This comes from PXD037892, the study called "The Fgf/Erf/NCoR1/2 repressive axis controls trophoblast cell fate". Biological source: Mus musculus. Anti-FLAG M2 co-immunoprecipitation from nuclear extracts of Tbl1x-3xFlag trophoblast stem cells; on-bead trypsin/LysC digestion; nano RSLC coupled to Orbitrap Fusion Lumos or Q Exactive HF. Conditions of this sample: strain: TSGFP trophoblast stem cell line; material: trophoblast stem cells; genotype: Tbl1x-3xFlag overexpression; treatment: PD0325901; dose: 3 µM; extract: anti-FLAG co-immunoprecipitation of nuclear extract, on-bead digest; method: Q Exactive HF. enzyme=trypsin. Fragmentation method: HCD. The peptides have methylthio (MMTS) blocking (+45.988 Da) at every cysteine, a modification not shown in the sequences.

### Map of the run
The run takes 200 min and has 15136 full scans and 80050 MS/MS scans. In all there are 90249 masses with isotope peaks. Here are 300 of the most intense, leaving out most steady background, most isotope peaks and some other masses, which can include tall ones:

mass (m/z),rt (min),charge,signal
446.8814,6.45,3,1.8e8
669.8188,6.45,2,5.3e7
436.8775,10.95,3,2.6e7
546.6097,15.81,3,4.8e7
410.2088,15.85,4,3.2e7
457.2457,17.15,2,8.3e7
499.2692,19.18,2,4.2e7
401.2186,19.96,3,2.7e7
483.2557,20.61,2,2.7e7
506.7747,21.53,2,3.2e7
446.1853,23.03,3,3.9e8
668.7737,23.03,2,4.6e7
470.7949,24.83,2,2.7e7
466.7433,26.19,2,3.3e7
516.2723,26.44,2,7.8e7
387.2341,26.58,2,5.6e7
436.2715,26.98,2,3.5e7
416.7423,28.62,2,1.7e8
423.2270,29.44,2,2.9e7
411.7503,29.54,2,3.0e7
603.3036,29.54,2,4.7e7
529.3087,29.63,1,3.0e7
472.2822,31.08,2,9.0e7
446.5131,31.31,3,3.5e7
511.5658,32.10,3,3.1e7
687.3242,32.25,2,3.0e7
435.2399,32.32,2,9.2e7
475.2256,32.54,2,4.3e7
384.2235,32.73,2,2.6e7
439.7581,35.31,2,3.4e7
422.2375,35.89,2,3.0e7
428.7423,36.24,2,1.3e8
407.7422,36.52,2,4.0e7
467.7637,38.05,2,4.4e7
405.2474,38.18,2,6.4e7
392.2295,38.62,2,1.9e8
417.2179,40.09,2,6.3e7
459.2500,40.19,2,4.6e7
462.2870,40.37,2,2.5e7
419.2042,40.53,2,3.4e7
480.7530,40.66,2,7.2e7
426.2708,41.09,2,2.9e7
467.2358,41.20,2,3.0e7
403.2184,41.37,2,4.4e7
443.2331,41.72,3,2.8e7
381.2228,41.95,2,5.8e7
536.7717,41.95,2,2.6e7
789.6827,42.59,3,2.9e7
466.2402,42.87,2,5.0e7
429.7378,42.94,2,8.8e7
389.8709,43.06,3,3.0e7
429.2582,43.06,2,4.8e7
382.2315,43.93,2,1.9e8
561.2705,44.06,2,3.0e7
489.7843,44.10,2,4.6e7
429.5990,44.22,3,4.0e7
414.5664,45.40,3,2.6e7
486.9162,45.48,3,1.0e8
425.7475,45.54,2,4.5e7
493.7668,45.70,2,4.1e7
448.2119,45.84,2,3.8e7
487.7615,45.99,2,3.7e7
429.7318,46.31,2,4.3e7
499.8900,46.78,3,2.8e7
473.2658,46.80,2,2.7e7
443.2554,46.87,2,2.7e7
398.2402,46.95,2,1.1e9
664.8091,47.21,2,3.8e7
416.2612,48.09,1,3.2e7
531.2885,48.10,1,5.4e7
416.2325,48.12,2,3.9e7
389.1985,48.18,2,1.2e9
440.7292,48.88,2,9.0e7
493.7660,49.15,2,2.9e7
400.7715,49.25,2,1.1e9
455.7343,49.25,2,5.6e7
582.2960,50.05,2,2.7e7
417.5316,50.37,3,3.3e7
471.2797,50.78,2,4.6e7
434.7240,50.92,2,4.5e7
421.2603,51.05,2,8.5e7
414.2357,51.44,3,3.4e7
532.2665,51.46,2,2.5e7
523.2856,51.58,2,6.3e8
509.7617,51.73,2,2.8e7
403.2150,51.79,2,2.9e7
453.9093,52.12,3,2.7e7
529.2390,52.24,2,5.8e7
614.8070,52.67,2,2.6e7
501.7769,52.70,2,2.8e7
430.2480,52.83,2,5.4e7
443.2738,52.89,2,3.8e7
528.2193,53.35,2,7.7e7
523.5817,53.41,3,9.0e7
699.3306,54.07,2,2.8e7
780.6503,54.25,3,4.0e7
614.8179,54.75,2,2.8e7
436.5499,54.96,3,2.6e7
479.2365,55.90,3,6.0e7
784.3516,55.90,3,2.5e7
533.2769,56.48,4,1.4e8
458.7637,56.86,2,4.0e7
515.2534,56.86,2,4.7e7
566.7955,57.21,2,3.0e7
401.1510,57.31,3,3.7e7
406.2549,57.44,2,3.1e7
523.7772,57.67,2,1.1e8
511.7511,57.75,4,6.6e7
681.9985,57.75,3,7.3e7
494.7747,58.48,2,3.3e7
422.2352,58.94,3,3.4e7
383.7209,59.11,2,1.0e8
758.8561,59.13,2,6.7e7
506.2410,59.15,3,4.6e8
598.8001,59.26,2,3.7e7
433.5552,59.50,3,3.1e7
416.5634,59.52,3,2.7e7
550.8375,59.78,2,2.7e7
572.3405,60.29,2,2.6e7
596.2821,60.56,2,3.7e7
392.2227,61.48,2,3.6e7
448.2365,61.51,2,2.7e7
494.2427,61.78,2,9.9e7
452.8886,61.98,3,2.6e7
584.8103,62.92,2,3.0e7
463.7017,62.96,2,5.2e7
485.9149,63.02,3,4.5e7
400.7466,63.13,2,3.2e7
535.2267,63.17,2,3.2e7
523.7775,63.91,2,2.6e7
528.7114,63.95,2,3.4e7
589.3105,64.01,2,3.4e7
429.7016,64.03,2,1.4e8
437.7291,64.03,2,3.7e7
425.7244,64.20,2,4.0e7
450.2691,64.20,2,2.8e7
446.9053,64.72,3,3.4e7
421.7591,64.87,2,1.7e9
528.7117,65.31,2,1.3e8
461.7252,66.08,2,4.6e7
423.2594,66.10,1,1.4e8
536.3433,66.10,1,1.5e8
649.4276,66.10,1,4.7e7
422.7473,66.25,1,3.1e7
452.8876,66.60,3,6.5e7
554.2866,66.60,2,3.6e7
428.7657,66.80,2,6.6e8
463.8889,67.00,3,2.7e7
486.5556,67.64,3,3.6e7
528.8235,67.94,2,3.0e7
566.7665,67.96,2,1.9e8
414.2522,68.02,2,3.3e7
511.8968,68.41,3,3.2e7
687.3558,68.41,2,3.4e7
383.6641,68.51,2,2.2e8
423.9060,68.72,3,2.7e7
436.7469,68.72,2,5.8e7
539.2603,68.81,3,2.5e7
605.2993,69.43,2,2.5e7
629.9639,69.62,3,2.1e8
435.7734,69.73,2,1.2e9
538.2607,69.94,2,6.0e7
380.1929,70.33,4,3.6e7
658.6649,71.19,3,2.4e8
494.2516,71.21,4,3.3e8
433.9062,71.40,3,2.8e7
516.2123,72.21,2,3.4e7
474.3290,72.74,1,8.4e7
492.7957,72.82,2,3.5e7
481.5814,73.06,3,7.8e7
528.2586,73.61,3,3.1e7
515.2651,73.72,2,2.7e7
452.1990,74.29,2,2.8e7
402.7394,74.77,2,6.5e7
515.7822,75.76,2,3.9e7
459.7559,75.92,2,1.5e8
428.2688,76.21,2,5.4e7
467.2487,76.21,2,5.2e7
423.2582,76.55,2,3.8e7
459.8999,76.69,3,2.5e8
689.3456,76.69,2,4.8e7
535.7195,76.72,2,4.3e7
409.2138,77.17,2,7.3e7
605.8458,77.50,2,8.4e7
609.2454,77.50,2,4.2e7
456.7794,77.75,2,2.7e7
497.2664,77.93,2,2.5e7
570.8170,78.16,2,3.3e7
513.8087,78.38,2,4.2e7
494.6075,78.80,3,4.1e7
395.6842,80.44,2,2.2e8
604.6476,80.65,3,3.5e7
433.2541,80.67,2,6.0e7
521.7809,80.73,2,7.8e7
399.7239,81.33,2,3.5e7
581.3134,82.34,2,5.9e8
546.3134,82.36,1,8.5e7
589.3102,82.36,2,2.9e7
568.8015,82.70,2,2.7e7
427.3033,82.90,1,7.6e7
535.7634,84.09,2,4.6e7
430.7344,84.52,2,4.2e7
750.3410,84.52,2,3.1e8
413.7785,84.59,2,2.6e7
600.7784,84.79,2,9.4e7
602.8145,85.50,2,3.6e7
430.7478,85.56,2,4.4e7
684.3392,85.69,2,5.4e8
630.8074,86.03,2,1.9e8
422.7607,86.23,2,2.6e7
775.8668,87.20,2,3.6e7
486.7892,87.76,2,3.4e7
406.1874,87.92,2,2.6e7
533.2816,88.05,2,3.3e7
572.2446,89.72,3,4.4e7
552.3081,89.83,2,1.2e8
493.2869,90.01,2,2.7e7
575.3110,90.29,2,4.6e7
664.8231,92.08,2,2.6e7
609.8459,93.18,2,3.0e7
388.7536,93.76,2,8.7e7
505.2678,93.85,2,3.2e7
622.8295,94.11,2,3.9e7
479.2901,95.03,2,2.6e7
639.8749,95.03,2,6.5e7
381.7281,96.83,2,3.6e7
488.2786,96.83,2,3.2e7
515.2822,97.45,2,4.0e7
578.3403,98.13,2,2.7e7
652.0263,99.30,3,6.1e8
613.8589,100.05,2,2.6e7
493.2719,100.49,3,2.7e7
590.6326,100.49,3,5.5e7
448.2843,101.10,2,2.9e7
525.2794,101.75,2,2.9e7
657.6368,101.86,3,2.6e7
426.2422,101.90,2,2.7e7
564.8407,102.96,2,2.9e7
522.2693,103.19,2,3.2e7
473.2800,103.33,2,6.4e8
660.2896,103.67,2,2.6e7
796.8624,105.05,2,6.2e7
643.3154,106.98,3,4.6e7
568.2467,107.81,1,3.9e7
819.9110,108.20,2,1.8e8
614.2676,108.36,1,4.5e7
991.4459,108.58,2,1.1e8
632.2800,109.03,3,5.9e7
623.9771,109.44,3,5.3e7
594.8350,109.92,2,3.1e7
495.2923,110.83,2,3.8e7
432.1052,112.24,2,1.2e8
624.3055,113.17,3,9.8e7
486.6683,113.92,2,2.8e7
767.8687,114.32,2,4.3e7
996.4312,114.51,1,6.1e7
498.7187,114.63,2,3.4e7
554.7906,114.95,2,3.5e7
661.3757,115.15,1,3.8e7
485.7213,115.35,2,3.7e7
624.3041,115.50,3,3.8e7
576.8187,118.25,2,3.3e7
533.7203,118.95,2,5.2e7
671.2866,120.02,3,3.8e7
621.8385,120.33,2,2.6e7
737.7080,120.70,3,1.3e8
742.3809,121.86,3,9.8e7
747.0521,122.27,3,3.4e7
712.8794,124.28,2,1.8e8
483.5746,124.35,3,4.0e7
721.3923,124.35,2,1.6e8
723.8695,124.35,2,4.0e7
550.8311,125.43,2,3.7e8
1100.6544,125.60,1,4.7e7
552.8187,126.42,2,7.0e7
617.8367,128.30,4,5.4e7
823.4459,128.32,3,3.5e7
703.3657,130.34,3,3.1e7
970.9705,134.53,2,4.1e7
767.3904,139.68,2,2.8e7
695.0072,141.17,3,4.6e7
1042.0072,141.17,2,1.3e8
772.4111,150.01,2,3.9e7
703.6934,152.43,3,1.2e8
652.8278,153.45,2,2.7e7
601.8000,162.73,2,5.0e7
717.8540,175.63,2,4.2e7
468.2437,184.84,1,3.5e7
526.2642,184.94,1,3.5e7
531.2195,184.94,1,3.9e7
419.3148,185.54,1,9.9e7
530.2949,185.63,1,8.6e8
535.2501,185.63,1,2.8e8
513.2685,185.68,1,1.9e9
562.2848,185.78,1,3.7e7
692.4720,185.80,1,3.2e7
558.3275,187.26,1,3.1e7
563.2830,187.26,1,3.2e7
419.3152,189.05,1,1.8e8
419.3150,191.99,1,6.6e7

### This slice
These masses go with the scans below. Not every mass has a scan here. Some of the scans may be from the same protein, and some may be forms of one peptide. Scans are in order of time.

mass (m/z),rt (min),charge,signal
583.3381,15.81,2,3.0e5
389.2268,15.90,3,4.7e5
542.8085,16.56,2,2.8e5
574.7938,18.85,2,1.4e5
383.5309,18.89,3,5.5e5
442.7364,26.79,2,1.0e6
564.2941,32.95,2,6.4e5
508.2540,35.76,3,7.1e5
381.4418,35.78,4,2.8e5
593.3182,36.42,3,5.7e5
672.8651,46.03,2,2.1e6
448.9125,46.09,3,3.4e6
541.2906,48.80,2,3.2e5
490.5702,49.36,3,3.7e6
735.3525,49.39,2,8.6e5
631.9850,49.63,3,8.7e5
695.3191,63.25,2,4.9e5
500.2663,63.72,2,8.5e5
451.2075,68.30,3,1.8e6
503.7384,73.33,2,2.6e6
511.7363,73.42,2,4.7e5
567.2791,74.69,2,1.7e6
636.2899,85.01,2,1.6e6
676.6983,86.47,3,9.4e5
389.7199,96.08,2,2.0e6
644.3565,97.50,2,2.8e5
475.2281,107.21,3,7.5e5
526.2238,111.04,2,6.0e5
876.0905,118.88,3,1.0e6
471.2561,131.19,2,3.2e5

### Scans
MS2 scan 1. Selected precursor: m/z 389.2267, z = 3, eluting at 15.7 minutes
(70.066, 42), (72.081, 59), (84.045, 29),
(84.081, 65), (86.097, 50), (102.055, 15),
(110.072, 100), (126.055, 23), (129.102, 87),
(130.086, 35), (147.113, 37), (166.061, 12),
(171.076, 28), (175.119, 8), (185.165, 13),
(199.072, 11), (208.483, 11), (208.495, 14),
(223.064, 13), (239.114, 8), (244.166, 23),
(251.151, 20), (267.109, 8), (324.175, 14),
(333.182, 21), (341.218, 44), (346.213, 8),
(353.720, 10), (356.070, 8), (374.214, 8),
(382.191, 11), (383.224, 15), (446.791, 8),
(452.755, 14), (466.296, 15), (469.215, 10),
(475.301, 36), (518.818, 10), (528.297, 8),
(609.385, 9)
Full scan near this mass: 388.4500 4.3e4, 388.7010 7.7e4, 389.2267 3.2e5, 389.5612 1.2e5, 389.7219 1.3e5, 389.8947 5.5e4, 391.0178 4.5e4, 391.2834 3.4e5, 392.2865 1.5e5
Sequence: ESGGRPIKPPK (99%)
Protein: Bromodomain-containing protein 3 (Brd3, Q8K2F0)
Fragment annotation:
147.113: y1
244.166: y2
341.218: y3
446.791: y8++
475.301: y9++
518.818: y10++
346.213: y10+++
129.102: y1-H2O
130.086: y1-NH3
199.072: b2-H2O
469.215: b5-H2O
452.755: b9-H2O++
102.055: a1
383.224: parent-H2O+++
70.066: Imm-P
84.045: Imm-E-H2O
84.081: Imm-K-NH3
86.097: Imm-L/I

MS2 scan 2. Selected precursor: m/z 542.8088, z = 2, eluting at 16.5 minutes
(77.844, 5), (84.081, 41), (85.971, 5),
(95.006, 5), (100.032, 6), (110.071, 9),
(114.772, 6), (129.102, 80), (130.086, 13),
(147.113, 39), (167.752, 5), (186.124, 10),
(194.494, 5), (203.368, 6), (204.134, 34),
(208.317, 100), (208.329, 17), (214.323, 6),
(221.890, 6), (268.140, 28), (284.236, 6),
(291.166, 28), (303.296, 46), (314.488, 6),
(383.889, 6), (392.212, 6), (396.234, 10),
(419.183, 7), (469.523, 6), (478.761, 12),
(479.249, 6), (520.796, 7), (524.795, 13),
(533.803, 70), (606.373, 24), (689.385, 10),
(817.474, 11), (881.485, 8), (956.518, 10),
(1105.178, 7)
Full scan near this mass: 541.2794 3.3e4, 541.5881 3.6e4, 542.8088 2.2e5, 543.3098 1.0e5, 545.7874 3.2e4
Sequence: [-17.0265]-QRKPLSTSGK (99%)
Protein: Bromodomain-containing protein 3 (Brd3, Q8K2F0)
Fragment annotation:
147.113: y1
204.134: y2
291.166: y3
392.212: y4
479.249: y5
689.385: y7
817.474: y8
268.140: b2
396.234: b3
606.373: b5
881.485: b8
129.102: y1-H2O
130.086: y1-NH3
186.124: y2-H2O
533.803: parent-H2O++
84.081: Imm-K-NH3

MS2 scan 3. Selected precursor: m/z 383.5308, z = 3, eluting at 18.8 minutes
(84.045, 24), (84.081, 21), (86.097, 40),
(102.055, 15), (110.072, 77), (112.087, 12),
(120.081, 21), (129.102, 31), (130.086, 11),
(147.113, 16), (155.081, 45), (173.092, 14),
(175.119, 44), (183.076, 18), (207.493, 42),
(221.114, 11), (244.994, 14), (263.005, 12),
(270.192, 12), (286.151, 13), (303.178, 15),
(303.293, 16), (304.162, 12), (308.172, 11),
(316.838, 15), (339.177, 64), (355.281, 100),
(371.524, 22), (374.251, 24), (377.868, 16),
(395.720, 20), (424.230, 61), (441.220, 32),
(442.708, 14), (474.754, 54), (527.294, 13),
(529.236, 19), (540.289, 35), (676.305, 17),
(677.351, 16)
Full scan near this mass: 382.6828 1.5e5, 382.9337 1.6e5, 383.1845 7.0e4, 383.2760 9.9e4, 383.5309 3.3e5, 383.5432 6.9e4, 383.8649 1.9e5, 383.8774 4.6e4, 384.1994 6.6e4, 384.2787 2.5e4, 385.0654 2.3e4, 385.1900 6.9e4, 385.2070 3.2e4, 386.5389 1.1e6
Sequence: EATGLHVHER (99%)
Protein: AT-rich interactive domain-containing protein 2 (Arid2, E9Q7E2)
Fragment annotation:
175.119: y1
304.162: y2
441.220: y3
221.114: y3++
540.289: y4
677.351: y5
339.177: y5++
395.720: y6++
424.230: y7++
474.754: y8++
316.838: y8+++
286.151: y2-H2O
183.076: b2-H2O
102.055: a1
173.092: a2
308.172: internal GLH
84.045: Imm-E-H2O
86.097: Imm-L/I
110.072: Imm-H
112.087: Imm-R-NH3

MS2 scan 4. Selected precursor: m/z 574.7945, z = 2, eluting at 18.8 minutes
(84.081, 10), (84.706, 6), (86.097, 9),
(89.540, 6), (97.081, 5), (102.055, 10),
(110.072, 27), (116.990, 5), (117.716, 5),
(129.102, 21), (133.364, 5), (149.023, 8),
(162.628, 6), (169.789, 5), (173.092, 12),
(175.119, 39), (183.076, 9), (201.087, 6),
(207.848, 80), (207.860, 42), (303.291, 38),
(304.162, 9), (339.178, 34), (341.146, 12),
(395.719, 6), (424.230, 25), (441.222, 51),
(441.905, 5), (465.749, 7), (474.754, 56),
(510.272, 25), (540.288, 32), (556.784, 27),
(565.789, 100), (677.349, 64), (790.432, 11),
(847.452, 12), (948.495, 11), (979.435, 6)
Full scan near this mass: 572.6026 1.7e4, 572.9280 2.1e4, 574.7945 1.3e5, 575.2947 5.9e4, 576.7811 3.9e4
The same neutral mass as scan 3, in a different charge state and at about the same time. Shared peaks include scan 3's y2, y3, y4, y5, y5++, y6++, y7++ and y8++.
Sequence: EATGLHVHER (99%)
Protein: AT-rich interactive domain-containing protein 2 (Arid2, E9Q7E2)
Fragment annotation:
175.119: y1
304.162: y2
441.222: y3
540.288: y4
677.349: y5
339.178: y5++
790.432: y6
395.719: y6++
847.452: y7
424.230: y7++
948.495: y8
474.754: y8++
510.272: y9++
201.087: b2
465.749: y8-H2O++
183.076: b2-H2O
341.146: b4-H2O
102.055: a1
173.092: a2
565.789: parent-H2O++
86.097: Imm-L/I
110.072: Imm-H

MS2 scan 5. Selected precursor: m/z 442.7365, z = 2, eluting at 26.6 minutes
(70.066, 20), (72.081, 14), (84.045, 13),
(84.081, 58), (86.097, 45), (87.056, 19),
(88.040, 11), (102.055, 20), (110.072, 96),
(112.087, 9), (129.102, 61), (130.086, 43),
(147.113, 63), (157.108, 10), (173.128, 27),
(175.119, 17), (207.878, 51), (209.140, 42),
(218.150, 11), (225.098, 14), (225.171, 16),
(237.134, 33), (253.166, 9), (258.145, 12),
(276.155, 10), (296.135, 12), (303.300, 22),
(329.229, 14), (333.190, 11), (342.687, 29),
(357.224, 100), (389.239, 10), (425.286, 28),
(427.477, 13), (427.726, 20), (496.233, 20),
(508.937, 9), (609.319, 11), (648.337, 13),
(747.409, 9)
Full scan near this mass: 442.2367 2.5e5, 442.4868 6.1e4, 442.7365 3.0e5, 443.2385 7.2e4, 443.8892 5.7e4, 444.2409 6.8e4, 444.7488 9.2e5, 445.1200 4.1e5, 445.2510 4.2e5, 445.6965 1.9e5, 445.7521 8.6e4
Sequence: HVMQLEK (99%)
Protein: AT-rich interactive domain-containing protein 2 (Arid2, E9Q7E2)
Fragment annotation:
147.113: y1
276.155: y2
389.239: y3
648.337: y5
747.409: y6
237.134: b2
496.233: b4
609.319: b5
129.102: y1-H2O
130.086: y1-NH3
258.145: y2-H2O
209.140: a2
72.081: Imm-V
84.045: Imm-E-H2O
84.081: Imm-K-NH3
86.097: Imm-L/I
102.055: Imm-E
110.072: Imm-H

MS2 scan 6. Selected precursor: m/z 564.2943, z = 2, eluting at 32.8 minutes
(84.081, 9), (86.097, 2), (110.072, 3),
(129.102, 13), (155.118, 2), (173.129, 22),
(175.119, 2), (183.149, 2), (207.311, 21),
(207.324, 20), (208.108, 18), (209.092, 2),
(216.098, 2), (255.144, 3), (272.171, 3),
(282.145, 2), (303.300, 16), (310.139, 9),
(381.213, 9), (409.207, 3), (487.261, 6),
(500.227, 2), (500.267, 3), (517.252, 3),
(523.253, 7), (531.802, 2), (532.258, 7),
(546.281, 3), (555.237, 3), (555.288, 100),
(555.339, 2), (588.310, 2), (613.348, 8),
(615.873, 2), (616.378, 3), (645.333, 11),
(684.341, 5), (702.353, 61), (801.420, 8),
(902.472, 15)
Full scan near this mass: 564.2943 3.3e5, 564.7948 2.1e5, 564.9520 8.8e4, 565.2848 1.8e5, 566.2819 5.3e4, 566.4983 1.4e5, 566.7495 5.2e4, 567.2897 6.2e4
Sequence: QPTVGGTGSAPR (99%)
Protein: AT-rich interactive domain-containing protein 2 (Arid2, E9Q7E2)
Fragment annotation:
175.119: y1
272.171: y2
487.261: y5
588.310: y6
645.333: y7
702.353: y8
801.420: y9
902.472: y10
500.267: y11++
255.144: y2-NH3
684.341: y8-H2O
208.108: b2-H2O
209.092: b2-NH3
310.139: b3-NH3
409.207: b4-NH3
523.253: b6-NH3
555.288: parent-H2O++
216.098: internal GGT

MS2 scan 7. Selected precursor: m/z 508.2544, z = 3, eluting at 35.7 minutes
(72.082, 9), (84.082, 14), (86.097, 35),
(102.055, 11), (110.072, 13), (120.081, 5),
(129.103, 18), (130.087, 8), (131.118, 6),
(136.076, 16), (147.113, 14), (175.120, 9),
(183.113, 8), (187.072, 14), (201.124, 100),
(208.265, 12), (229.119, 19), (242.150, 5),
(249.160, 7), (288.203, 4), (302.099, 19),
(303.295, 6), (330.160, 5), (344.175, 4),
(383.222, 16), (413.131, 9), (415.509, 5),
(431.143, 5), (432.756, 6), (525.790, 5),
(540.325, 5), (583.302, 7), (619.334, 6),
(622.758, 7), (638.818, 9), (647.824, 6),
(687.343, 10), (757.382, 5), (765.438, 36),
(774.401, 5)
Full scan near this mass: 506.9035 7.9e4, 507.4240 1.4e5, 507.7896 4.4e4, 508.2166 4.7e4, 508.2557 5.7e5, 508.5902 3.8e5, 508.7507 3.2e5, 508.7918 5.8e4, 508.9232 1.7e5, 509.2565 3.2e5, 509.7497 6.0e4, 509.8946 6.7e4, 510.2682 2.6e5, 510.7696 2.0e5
Sequence: DLEDGEVPQHAGKK (99%)
Protein: Bromodomain-containing protein 3 (Brd3, Q8K2F0)
Fragment annotation:
147.113: y1
540.325: y5
765.438: y7
383.222: y7++
432.756: y8++
525.790: y10++
583.302: y11++
647.824: y12++
229.119: b2
129.103: y1-H2O
130.087: y1-NH3
638.818: y12-H2O++
201.124: a2
187.072: internal GE
302.099: internal EDG
431.143: internal EDGE
619.334: internal PQHAGK
72.082: Imm-V
84.082: Imm-K-NH3
86.097: Imm-L/I
102.055: Imm-E
110.072: Imm-H

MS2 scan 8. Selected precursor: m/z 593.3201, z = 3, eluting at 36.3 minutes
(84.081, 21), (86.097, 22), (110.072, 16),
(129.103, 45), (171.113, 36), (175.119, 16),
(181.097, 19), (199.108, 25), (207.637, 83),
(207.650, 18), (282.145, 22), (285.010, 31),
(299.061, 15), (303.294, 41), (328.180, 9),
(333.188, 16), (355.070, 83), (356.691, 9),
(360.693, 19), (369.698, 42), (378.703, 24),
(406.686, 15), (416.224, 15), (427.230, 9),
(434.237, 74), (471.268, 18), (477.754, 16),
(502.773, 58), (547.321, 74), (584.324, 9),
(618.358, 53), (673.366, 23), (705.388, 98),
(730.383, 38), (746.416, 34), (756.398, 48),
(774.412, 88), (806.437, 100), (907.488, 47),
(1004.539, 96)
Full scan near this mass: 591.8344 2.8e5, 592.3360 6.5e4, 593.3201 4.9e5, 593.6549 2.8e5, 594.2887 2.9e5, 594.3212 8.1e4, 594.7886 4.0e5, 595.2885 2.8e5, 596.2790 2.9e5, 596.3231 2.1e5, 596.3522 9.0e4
Sequence: RKADTTTPTTSAITASR (99%)
Protein: Bromodomain-containing protein 3 (Brd3, Q8K2F0)
Fragment annotation:
175.119: y1
333.188: y3
434.237: y4
547.321: y5
618.358: y6
705.388: y7
806.437: y8
907.488: y9
1004.539: y10
502.773: y10++
471.268: b4
673.366: b6
774.412: b7
416.224: y4-H2O
328.180: b6-H2O++
756.398: b7-H2O
378.703: b7-H2O++
427.230: b8-H2O++
477.754: b9-H2O++
746.416: a7
171.113: internal TP-CO
181.097: internal TP-H2O
199.108: internal TP
84.081: Imm-K-NH3
86.097: Imm-L/I

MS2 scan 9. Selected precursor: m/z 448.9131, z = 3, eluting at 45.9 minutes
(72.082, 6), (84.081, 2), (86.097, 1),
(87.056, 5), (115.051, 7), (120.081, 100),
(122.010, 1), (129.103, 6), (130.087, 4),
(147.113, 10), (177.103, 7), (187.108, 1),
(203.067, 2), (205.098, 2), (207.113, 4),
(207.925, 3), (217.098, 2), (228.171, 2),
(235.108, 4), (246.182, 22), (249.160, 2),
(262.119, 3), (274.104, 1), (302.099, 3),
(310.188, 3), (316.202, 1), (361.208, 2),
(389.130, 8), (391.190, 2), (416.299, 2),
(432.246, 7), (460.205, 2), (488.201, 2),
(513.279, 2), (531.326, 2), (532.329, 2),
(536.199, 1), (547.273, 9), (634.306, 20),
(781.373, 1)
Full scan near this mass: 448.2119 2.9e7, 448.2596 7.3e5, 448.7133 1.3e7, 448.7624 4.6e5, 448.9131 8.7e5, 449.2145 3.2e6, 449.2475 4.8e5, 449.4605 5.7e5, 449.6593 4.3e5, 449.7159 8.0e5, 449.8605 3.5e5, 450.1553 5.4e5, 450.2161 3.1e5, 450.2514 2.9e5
Sequence: RLQDVSGQLNSK (60%)
Protein: Bromodomain-containing protein 3 (Brd3, Q8K2F0), if the peptide is right
Fragment annotation:
147.113: y1
513.279: b4
129.103: y1-H2O
130.087: y1-NH3
72.082: Imm-V
84.081: Imm-K-NH3
86.097: Imm-L/I
87.056: Imm-N
Probably co-isolated: GGFSDADVK [z=2] - b2 115.051, y2 246.182, b3 262.119, y3 361.208, y4 432.246, y5 547.273, y6 634.306, y7 781.373

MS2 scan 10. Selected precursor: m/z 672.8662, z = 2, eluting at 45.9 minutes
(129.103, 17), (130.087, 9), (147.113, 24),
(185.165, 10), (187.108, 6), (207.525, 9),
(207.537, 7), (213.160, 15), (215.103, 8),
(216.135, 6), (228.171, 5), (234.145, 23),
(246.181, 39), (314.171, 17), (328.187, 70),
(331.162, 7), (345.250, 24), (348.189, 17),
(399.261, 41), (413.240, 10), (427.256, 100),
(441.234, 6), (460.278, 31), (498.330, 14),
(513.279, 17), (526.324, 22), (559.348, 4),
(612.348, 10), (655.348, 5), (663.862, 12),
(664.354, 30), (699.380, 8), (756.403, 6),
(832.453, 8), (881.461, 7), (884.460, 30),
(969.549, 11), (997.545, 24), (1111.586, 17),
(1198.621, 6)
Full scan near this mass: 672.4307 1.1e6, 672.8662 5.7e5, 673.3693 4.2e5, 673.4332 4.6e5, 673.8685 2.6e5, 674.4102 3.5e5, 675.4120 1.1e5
Sequence: RLQDVSGQLNSK (99%)
Protein: Bromodomain-containing protein 3 (Brd3, Q8K2F0)
Fragment annotation:
147.113: y1
234.145: y2
348.189: y3
832.453: y8
513.279: b4
612.348: b5
699.380: b6
756.403: b7
884.460: b8
997.545: b9
1111.586: b10
1198.621: b11
129.103: y1-H2O
130.087: y1-NH3
216.135: y2-H2O
331.162: y3-NH3
969.549: a9
663.862: parent-H2O++
664.354: parent-NH3++

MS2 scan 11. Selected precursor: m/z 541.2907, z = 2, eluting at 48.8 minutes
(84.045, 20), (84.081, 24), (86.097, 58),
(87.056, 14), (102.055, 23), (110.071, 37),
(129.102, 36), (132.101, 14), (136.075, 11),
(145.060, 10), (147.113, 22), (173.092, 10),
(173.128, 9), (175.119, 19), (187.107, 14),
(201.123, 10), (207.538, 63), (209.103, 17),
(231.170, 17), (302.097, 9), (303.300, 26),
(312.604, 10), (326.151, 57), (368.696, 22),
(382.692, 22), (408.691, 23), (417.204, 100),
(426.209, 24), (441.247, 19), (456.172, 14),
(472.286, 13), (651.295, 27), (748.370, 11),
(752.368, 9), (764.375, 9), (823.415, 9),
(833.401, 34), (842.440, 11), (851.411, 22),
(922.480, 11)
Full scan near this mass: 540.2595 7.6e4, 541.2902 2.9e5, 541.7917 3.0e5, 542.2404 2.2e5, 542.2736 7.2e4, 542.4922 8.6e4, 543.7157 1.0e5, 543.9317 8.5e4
Sequence: RHENNLSVL (95%)
Protein: AT-rich interactive domain-containing protein 2 (Arid2, E9Q7E2)
Fragment annotation:
132.101: y1
231.170: y2
651.295: b5
326.151: b5++
764.375: b6
382.692: b6++
851.411: b7
426.209: b7++
833.401: b7-H2O
417.204: b7-H2O++
823.415: a7
173.128: internal LS-CO
187.107: internal SV
201.123: internal LS
84.045: Imm-E-H2O
86.097: Imm-L/I
87.056: Imm-N
102.055: Imm-E
110.071: Imm-H

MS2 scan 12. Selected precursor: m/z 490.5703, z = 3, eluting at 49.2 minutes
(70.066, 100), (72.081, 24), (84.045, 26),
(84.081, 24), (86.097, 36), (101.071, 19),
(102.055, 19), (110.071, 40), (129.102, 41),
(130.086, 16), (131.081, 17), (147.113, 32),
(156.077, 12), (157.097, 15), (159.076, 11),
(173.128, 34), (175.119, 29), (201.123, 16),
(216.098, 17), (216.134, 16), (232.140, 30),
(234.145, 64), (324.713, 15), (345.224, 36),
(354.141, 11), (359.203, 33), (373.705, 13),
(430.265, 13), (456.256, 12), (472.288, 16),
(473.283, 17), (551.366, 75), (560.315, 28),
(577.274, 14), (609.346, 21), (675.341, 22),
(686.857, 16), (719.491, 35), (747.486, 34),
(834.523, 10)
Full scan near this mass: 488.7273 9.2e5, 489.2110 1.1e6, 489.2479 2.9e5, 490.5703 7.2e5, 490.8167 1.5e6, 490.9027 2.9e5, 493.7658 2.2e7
Sequence: ESHLQEADSQIGR (99%)
Protein: Rho GTPase activating protein 42 (Arhgap42, A0A1L1SSL0)
Fragment annotation:
175.119: y1
232.140: y2
345.224: y3
473.283: y4
560.315: y5
675.341: y6
354.141: b3
456.256: y4-NH3
577.274: b5-H2O
102.055: a1
84.045: Imm-E-H2O
86.097: Imm-L/I
101.071: Imm-Q
110.071: Imm-H

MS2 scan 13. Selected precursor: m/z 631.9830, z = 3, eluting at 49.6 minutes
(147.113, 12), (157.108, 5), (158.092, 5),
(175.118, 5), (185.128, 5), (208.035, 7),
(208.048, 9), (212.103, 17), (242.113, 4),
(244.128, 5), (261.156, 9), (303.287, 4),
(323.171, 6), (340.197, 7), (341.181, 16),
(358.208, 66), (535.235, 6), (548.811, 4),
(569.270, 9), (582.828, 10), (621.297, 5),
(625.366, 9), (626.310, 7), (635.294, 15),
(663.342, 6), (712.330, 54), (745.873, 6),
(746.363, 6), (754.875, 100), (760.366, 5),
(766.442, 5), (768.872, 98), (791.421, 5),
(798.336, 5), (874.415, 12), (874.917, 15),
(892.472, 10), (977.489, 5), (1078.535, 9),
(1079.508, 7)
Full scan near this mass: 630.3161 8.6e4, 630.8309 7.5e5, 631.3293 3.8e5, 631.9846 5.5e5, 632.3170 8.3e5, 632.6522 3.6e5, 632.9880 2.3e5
Sequence: RPAEDNDRDTVPGIPNK (99%)
Protein: AT-rich interactive domain-containing protein 2 (Arid2, E9Q7E2)
Fragment annotation:
147.113: y1
261.156: y2
358.208: y3
625.366: y6
548.811: y10++
663.342: y12++
569.270: b5
798.336: b7
535.235: b9++
635.294: b11++
712.330: b13++
768.872: b14++
874.415: b16++
244.128: y2-NH3
340.197: y3-H2O
341.181: y3-NH3
760.366: b14-NH3++
626.310: parent-NH3+++
212.103: internal PN
874.917: b16++ iso1

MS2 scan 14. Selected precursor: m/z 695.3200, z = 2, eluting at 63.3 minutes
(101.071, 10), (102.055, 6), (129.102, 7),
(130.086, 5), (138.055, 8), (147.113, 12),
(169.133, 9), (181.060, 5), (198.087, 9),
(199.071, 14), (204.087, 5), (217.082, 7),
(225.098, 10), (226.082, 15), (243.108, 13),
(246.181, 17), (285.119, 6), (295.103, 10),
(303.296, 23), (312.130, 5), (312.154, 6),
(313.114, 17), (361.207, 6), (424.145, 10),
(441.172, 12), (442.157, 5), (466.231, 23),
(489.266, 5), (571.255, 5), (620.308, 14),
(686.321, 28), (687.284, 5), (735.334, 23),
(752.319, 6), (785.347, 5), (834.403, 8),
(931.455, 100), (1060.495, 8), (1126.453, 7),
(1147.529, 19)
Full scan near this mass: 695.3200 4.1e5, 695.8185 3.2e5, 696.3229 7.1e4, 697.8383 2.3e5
Sequence: QNSEPVDMQDVK (99%)
Protein: AT-rich interactive domain-containing protein 2 (Arid2, E9Q7E2)
Fragment annotation:
147.113: y1
246.181: y2
361.207: y3
489.266: y4
620.308: y5
735.334: y6
834.403: y7
931.455: y8
466.231: y8++
1060.495: y9
1147.529: y10
243.108: b2
129.102: y1-H2O
130.086: y1-NH3
225.098: b2-H2O
226.082: b2-NH3
312.130: b3-H2O
313.114: b3-NH3
441.172: b4-H2O
442.157: b4-NH3
752.319: b7-H2O
1126.453: b10-H2O
101.071: a1
199.071: internal SE-H2O
217.082: internal SE
312.154: internal PVD
571.255: internal PVDMQ
102.055: Imm-E

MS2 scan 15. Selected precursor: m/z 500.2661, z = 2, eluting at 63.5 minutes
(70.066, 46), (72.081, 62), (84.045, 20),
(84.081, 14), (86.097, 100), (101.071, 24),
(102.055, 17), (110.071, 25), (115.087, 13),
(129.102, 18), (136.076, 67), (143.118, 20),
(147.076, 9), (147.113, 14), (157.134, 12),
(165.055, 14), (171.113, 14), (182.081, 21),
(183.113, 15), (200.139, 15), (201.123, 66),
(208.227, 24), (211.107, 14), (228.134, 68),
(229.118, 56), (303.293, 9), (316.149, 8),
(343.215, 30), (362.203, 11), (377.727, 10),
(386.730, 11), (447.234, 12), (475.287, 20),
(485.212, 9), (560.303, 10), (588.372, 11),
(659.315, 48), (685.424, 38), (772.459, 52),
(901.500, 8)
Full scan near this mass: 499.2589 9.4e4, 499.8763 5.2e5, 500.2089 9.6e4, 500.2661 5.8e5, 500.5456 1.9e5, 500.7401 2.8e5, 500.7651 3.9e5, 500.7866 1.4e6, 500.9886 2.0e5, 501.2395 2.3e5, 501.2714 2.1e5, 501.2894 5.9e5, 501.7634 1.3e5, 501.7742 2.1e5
Sequence: LNLPDYHK (95%)
Protein: Bromodomain-containing protein 3 (Brd3, Q8K2F0)
Fragment annotation:
147.113: y1
447.234: y3
659.315: y5
228.134: b2
129.102: y1-H2O
211.107: b2-NH3
200.139: a2
70.066: Imm-P
84.081: Imm-K-NH3
86.097: Imm-L/I
110.071: Imm-H
136.076: Imm-Y

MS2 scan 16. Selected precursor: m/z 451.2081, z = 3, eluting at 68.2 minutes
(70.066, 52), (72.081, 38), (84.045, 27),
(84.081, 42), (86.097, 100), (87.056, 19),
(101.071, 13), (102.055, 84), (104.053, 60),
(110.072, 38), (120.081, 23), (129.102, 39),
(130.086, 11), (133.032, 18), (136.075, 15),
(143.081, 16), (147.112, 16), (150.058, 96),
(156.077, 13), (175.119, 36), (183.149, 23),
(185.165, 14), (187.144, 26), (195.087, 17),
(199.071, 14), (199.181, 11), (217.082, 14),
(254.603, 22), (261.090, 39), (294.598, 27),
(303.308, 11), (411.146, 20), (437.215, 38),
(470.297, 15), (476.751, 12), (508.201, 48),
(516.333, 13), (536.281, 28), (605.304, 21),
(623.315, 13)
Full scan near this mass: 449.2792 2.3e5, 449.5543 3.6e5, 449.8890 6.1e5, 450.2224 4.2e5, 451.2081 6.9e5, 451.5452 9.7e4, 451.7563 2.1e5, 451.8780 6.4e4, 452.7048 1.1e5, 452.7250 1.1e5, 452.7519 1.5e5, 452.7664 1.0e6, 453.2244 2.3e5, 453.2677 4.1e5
Sequence: KIEVMENPSCR (90%)
Protein: AT-rich interactive domain-containing protein 2 (Arid2, E9Q7E2)
Fragment annotation:
175.119: y1
411.146: y3
508.201: y4
254.603: y4++
470.297: b4
70.066: Imm-P
72.081: Imm-V
84.045: Imm-E-H2O
84.081: Imm-K-NH3
86.097: Imm-L/I
87.056: Imm-N
102.055: Imm-E
104.053: Imm-M

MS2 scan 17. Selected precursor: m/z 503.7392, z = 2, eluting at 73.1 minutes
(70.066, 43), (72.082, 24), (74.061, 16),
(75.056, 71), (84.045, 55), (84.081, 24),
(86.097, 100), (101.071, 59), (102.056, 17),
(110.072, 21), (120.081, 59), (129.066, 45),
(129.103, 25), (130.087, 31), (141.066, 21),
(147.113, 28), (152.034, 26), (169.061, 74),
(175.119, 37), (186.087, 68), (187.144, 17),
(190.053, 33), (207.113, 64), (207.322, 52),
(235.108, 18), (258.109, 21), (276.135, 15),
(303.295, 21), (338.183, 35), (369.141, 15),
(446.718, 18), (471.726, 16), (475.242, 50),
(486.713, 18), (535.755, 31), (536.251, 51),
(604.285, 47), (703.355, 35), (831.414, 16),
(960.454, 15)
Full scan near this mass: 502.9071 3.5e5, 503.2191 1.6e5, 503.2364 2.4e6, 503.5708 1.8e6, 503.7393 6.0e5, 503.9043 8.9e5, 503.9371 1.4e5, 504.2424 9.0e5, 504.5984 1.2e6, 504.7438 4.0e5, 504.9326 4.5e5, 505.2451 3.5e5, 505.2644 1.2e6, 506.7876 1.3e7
Sequence: NPMDMGTIK (90%)
Protein: Bromodomain-containing protein 3 (Brd3, Q8K2F0)
Fragment annotation:
147.113: y1
446.718: y8++
129.103: y1-H2O
130.087: y1-NH3
70.066: Imm-P
74.061: Imm-T
84.081: Imm-K-NH3
86.097: Imm-L/I

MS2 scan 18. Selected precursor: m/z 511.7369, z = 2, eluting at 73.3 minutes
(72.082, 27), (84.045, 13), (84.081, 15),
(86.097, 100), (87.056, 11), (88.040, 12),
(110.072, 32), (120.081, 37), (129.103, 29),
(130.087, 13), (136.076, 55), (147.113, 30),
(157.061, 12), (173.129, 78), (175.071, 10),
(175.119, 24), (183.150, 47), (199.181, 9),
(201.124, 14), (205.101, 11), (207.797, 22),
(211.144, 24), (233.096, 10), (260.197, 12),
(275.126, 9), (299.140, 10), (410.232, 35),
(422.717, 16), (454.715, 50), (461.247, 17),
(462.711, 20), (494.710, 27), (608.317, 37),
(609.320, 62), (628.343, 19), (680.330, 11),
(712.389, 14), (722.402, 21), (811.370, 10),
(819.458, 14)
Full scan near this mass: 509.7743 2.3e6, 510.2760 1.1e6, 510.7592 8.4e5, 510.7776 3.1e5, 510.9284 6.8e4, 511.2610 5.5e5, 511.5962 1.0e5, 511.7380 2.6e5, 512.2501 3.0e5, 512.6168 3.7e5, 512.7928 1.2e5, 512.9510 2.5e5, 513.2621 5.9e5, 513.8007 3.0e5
Sequence: NPMDM[+15.9949]GTIK (90%); NPM[+15.9949]DMGTIK (5%)
Too few site-determining ions to place the modification firmly.
Protein: Bromodomain-containing protein 3 (Brd3, Q8K2F0)
Fragment annotation for the first candidate:
147.113: y1
260.197: y2
680.330: y6
811.370: y7
454.715: y8++
129.103: y1-H2O
130.087: y1-NH3
201.124: y4-NH3++
422.717: y8-CH4SO++
87.056: a1
84.081: Imm-K-NH3
86.097: Imm-L/I
88.040: Imm-D

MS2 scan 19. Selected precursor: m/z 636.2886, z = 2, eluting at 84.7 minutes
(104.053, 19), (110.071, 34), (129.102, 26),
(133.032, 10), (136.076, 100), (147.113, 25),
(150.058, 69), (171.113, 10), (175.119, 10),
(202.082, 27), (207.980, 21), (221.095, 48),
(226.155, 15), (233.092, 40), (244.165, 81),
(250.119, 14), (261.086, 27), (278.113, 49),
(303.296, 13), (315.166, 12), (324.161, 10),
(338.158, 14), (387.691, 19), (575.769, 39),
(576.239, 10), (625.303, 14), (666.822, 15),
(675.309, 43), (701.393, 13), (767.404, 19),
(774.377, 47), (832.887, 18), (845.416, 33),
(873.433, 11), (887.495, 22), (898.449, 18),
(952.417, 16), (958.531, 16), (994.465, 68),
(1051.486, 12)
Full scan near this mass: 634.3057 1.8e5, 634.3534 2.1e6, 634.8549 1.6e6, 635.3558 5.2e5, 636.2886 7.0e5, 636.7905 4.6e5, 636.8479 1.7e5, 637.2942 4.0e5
Sequence: YNPPDHEVVAM (75%)
Protein: Bromodomain-containing protein 3 (Brd3, Q8K2F0) (or a close relative), if the peptide is right
Fragment annotation:
150.058: y1
221.095: y2
994.465: y9
278.113: b2
952.417: b8
1051.486: b9
261.086: b2-NH3
250.119: a2
171.113: internal VA
576.239: internal PPDHE
675.309: internal PPDHEV
104.053: Imm-M
110.071: Imm-H
136.076: Imm-Y

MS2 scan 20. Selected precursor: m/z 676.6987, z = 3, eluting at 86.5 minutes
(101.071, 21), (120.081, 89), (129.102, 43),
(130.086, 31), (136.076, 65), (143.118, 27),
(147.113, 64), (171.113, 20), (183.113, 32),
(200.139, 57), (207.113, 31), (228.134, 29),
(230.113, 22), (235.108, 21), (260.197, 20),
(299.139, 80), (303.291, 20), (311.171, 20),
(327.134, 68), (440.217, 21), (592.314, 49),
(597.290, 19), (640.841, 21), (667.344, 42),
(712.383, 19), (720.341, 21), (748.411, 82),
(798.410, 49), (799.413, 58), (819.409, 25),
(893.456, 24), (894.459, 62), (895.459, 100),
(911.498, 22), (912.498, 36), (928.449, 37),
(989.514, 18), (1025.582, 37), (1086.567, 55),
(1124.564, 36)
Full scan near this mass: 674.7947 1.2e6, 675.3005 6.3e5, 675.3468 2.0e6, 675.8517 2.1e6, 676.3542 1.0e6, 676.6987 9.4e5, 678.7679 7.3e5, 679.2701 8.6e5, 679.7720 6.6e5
Sequence: AVVAQHAAPPPGIVEIDSEK (90%)
Protein: AT-rich interactive domain-containing protein 2 (Arid2, E9Q7E2)
Fragment annotation:
147.113: y1
720.341: y6
819.409: y7
989.514: y9
1086.567: y10
592.314: y11++
640.841: y12++
171.113: b2
748.411: b8
129.102: y1-H2O
130.086: y1-NH3
143.118: a2
101.071: Imm-Q

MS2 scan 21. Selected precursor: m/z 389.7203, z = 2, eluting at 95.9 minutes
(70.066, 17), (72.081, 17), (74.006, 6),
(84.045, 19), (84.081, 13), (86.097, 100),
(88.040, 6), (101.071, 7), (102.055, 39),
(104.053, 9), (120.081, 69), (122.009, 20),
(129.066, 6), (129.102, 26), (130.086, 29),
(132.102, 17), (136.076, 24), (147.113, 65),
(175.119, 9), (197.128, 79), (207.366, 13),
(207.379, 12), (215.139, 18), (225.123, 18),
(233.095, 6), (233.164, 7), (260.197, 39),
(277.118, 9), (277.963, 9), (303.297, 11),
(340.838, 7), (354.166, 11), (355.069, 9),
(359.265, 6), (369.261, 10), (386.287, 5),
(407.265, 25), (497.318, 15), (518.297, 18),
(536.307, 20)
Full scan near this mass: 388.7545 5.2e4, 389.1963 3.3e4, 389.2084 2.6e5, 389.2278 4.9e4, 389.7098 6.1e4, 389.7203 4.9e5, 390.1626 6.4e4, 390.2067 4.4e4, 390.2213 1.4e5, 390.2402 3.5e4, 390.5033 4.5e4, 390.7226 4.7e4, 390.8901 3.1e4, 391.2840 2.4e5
Sequence: not identified

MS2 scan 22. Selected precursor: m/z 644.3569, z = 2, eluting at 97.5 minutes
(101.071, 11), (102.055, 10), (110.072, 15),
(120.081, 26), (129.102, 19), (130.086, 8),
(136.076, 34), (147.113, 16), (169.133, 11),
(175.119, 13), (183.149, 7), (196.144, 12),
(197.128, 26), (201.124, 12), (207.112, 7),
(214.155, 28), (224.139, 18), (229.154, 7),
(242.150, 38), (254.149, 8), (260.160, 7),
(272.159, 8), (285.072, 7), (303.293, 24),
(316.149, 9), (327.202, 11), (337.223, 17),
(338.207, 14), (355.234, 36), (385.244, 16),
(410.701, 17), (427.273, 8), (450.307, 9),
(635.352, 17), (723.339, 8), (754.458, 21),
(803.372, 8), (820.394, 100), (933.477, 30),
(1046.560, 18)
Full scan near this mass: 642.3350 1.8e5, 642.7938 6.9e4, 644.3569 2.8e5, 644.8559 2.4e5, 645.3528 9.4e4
Sequence: QLILPGNSGNFK (90%)
Protein: SLAIN motif-containing protein 2 (Slain2, Q8CI08)
Fragment annotation:
147.113: y1
723.339: y7
820.394: y8
410.701: y8++
933.477: y9
1046.560: y10
242.150: b2
355.234: b3
129.102: y1-H2O
130.086: y1-NH3
803.372: y8-NH3
224.139: b2-H2O
337.223: b3-H2O
338.207: b3-NH3
450.307: b4-H2O
101.071: a1
214.155: a2
635.352: parent-H2O++
120.081: Imm-F

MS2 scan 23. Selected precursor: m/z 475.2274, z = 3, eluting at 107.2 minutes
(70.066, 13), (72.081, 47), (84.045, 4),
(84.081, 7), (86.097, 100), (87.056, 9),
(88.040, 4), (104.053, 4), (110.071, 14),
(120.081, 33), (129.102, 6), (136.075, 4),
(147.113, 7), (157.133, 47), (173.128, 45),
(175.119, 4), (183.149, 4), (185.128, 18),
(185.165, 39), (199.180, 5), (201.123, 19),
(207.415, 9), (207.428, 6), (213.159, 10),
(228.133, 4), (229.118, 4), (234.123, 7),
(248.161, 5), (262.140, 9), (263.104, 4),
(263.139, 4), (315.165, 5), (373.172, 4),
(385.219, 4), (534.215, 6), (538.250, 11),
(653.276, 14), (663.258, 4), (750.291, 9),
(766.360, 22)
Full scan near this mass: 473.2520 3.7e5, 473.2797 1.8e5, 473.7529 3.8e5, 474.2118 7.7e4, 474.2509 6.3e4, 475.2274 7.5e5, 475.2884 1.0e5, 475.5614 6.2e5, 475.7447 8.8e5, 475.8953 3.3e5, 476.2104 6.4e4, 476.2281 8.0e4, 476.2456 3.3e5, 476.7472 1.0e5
Sequence: VLSLNFSECHTK (99%)
Protein: Ras GTPase-activating protein-binding protein 2 (G3bp2, P97379)
Fragment annotation:
147.113: y1
248.161: y2
385.219: y3
534.215: y4
663.258: y5
750.291: y6
213.159: b2
129.102: y1-H2O
185.165: a2
173.128: internal LS-CO
201.123: internal LS
228.133: internal LN
315.165: internal SLN
72.081: Imm-V
84.045: Imm-E-H2O
84.081: Imm-K-NH3
86.097: Imm-L/I
87.056: Imm-N
110.071: Imm-H
120.081: Imm-F

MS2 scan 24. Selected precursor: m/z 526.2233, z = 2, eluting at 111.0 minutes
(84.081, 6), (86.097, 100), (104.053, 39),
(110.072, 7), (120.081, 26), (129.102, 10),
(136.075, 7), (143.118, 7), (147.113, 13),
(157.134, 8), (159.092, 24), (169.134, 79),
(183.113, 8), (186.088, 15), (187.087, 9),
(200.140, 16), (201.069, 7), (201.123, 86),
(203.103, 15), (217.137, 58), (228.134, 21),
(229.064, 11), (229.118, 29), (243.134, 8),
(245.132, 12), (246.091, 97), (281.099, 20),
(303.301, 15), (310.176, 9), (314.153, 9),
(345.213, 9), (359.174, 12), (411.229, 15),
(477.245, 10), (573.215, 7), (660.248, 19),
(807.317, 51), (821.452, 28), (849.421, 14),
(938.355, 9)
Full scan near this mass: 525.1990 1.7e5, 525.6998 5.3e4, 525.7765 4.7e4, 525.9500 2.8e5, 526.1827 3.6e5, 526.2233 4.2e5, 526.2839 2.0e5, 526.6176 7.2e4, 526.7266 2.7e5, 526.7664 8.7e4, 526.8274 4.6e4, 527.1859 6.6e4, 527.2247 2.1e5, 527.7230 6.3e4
Sequence: LMFSNCYK (99%)
Protein: Bromodomain-containing protein 3 (Brd3, Q8K2F0) (or a close relative)
Fragment annotation:
147.113: y1
310.176: y2
573.215: y4
660.248: y5
807.317: y6
938.355: y7
245.132: b2
129.102: y1-H2O
217.137: a2
84.081: Imm-K-NH3
86.097: Imm-L/I
104.053: Imm-M
120.081: Imm-F
136.075: Imm-Y

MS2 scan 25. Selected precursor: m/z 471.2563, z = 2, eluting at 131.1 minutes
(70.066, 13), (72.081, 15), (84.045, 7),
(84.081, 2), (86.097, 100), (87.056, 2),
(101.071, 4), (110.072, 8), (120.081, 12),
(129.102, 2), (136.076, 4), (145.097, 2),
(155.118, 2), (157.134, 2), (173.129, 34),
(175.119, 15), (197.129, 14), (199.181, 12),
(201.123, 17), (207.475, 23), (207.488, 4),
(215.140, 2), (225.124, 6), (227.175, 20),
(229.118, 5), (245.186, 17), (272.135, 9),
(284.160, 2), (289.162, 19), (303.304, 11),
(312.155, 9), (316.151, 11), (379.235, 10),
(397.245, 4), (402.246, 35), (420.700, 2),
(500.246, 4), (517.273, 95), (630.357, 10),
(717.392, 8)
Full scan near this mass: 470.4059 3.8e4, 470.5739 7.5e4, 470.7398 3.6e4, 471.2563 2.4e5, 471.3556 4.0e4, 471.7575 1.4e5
Sequence: [-17.0265]-QLSLDINR (99%)
Protein: Bromodomain-containing protein 3 (Brd3, Q8K2F0)
Fragment annotation:
175.119: y1
289.162: y2
402.246: y3
517.273: y4
630.357: y5
717.392: y6
225.124: b2
312.155: b3
272.135: y2-NH3
500.246: y4-NH3
84.045: a1
197.129: a2
284.160: a3
173.129: internal LS-CO
201.123: internal LS
229.118: internal LD
316.151: internal SLD
86.097: Imm-L/I
87.056: Imm-N
101.071: Imm-Q

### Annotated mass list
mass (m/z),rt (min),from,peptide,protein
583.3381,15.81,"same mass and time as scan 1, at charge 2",ESGGRPIKPPK,Brd3
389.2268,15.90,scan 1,ESGGRPIKPPK,Brd3
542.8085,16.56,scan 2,[-17.0265]-QRKPLSTSGK,Brd3
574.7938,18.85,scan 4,EATGLHVHER,Arid2
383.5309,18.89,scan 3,EATGLHVHER,Arid2
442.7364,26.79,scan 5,HVMQLEK,Arid2
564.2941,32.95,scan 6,QPTVGGTGSAPR,Arid2
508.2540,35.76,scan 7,DLEDGEVPQHAGKK,Brd3
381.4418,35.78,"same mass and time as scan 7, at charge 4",DLEDGEVPQHAGKK,Brd3
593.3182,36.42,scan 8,RKADTTTPTTSAITASR,Brd3
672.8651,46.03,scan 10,RLQDVSGQLNSK,Brd3
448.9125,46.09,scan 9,RLQDVSGQLNSK (uncertain),"Brd3, if the peptide is right"
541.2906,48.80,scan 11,RHENNLSVL,Arid2
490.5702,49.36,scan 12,ESHLQEADSQIGR,Arhgap42
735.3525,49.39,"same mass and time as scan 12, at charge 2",ESHLQEADSQIGR,Arhgap42
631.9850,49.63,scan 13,RPAEDNDRDTVPGIPNK,Arid2
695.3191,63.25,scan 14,QNSEPVDMQDVK,Arid2
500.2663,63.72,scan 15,LNLPDYHK,Brd3
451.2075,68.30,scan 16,KIEVMENPSCR,Arid2
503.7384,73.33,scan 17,NPMDMGTIK,Brd3
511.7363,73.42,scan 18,NPMDM[+15.9949]GTIK (site uncertain),Brd3
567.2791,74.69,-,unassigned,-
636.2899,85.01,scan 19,YNPPDHEVVAM (uncertain),"Brd3 (or a close relative), if the peptide is right"
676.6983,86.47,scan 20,AVVAQHAAPPPGIVEIDSEK,Arid2
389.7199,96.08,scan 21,unassigned,-
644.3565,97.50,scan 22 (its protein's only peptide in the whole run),QLILPGNSGNFK,Slain2 (rests on one peptide)
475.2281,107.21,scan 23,VLSLNFSECHTK,G3bp2
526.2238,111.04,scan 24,LMFSNCYK,Brd3 (or a close relative)
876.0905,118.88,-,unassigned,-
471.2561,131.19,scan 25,[-17.0265]-QLSLDINR,Brd3

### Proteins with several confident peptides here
- Scans 1, 2, 7, 8, 10, 15, 17, 18, 24 and 25: 9 peptides of Bromodomain-containing protein 3 (Brd3, Q8K2F0). These scans cover residues 67-74, 78-86, 243-259, 279-289, 291-304, 381-388, 580-587, 642-651 and 672-683 of its 726 residues. 1 of the peptides could also come from a close relative. Scans 9 and 19 may belong here too.
- Scans 3, 4, 5, 6, 11, 13, 14, 16 and 20: 8 peptides of AT-rich interactive domain-containing protein 2 (Arid2, E9Q7E2). These scans cover residues 189-195, 503-522, 1246-1266, 1333-1344, 1511-1527, 1711-1722 and 1786-1794 of its 1828 residues.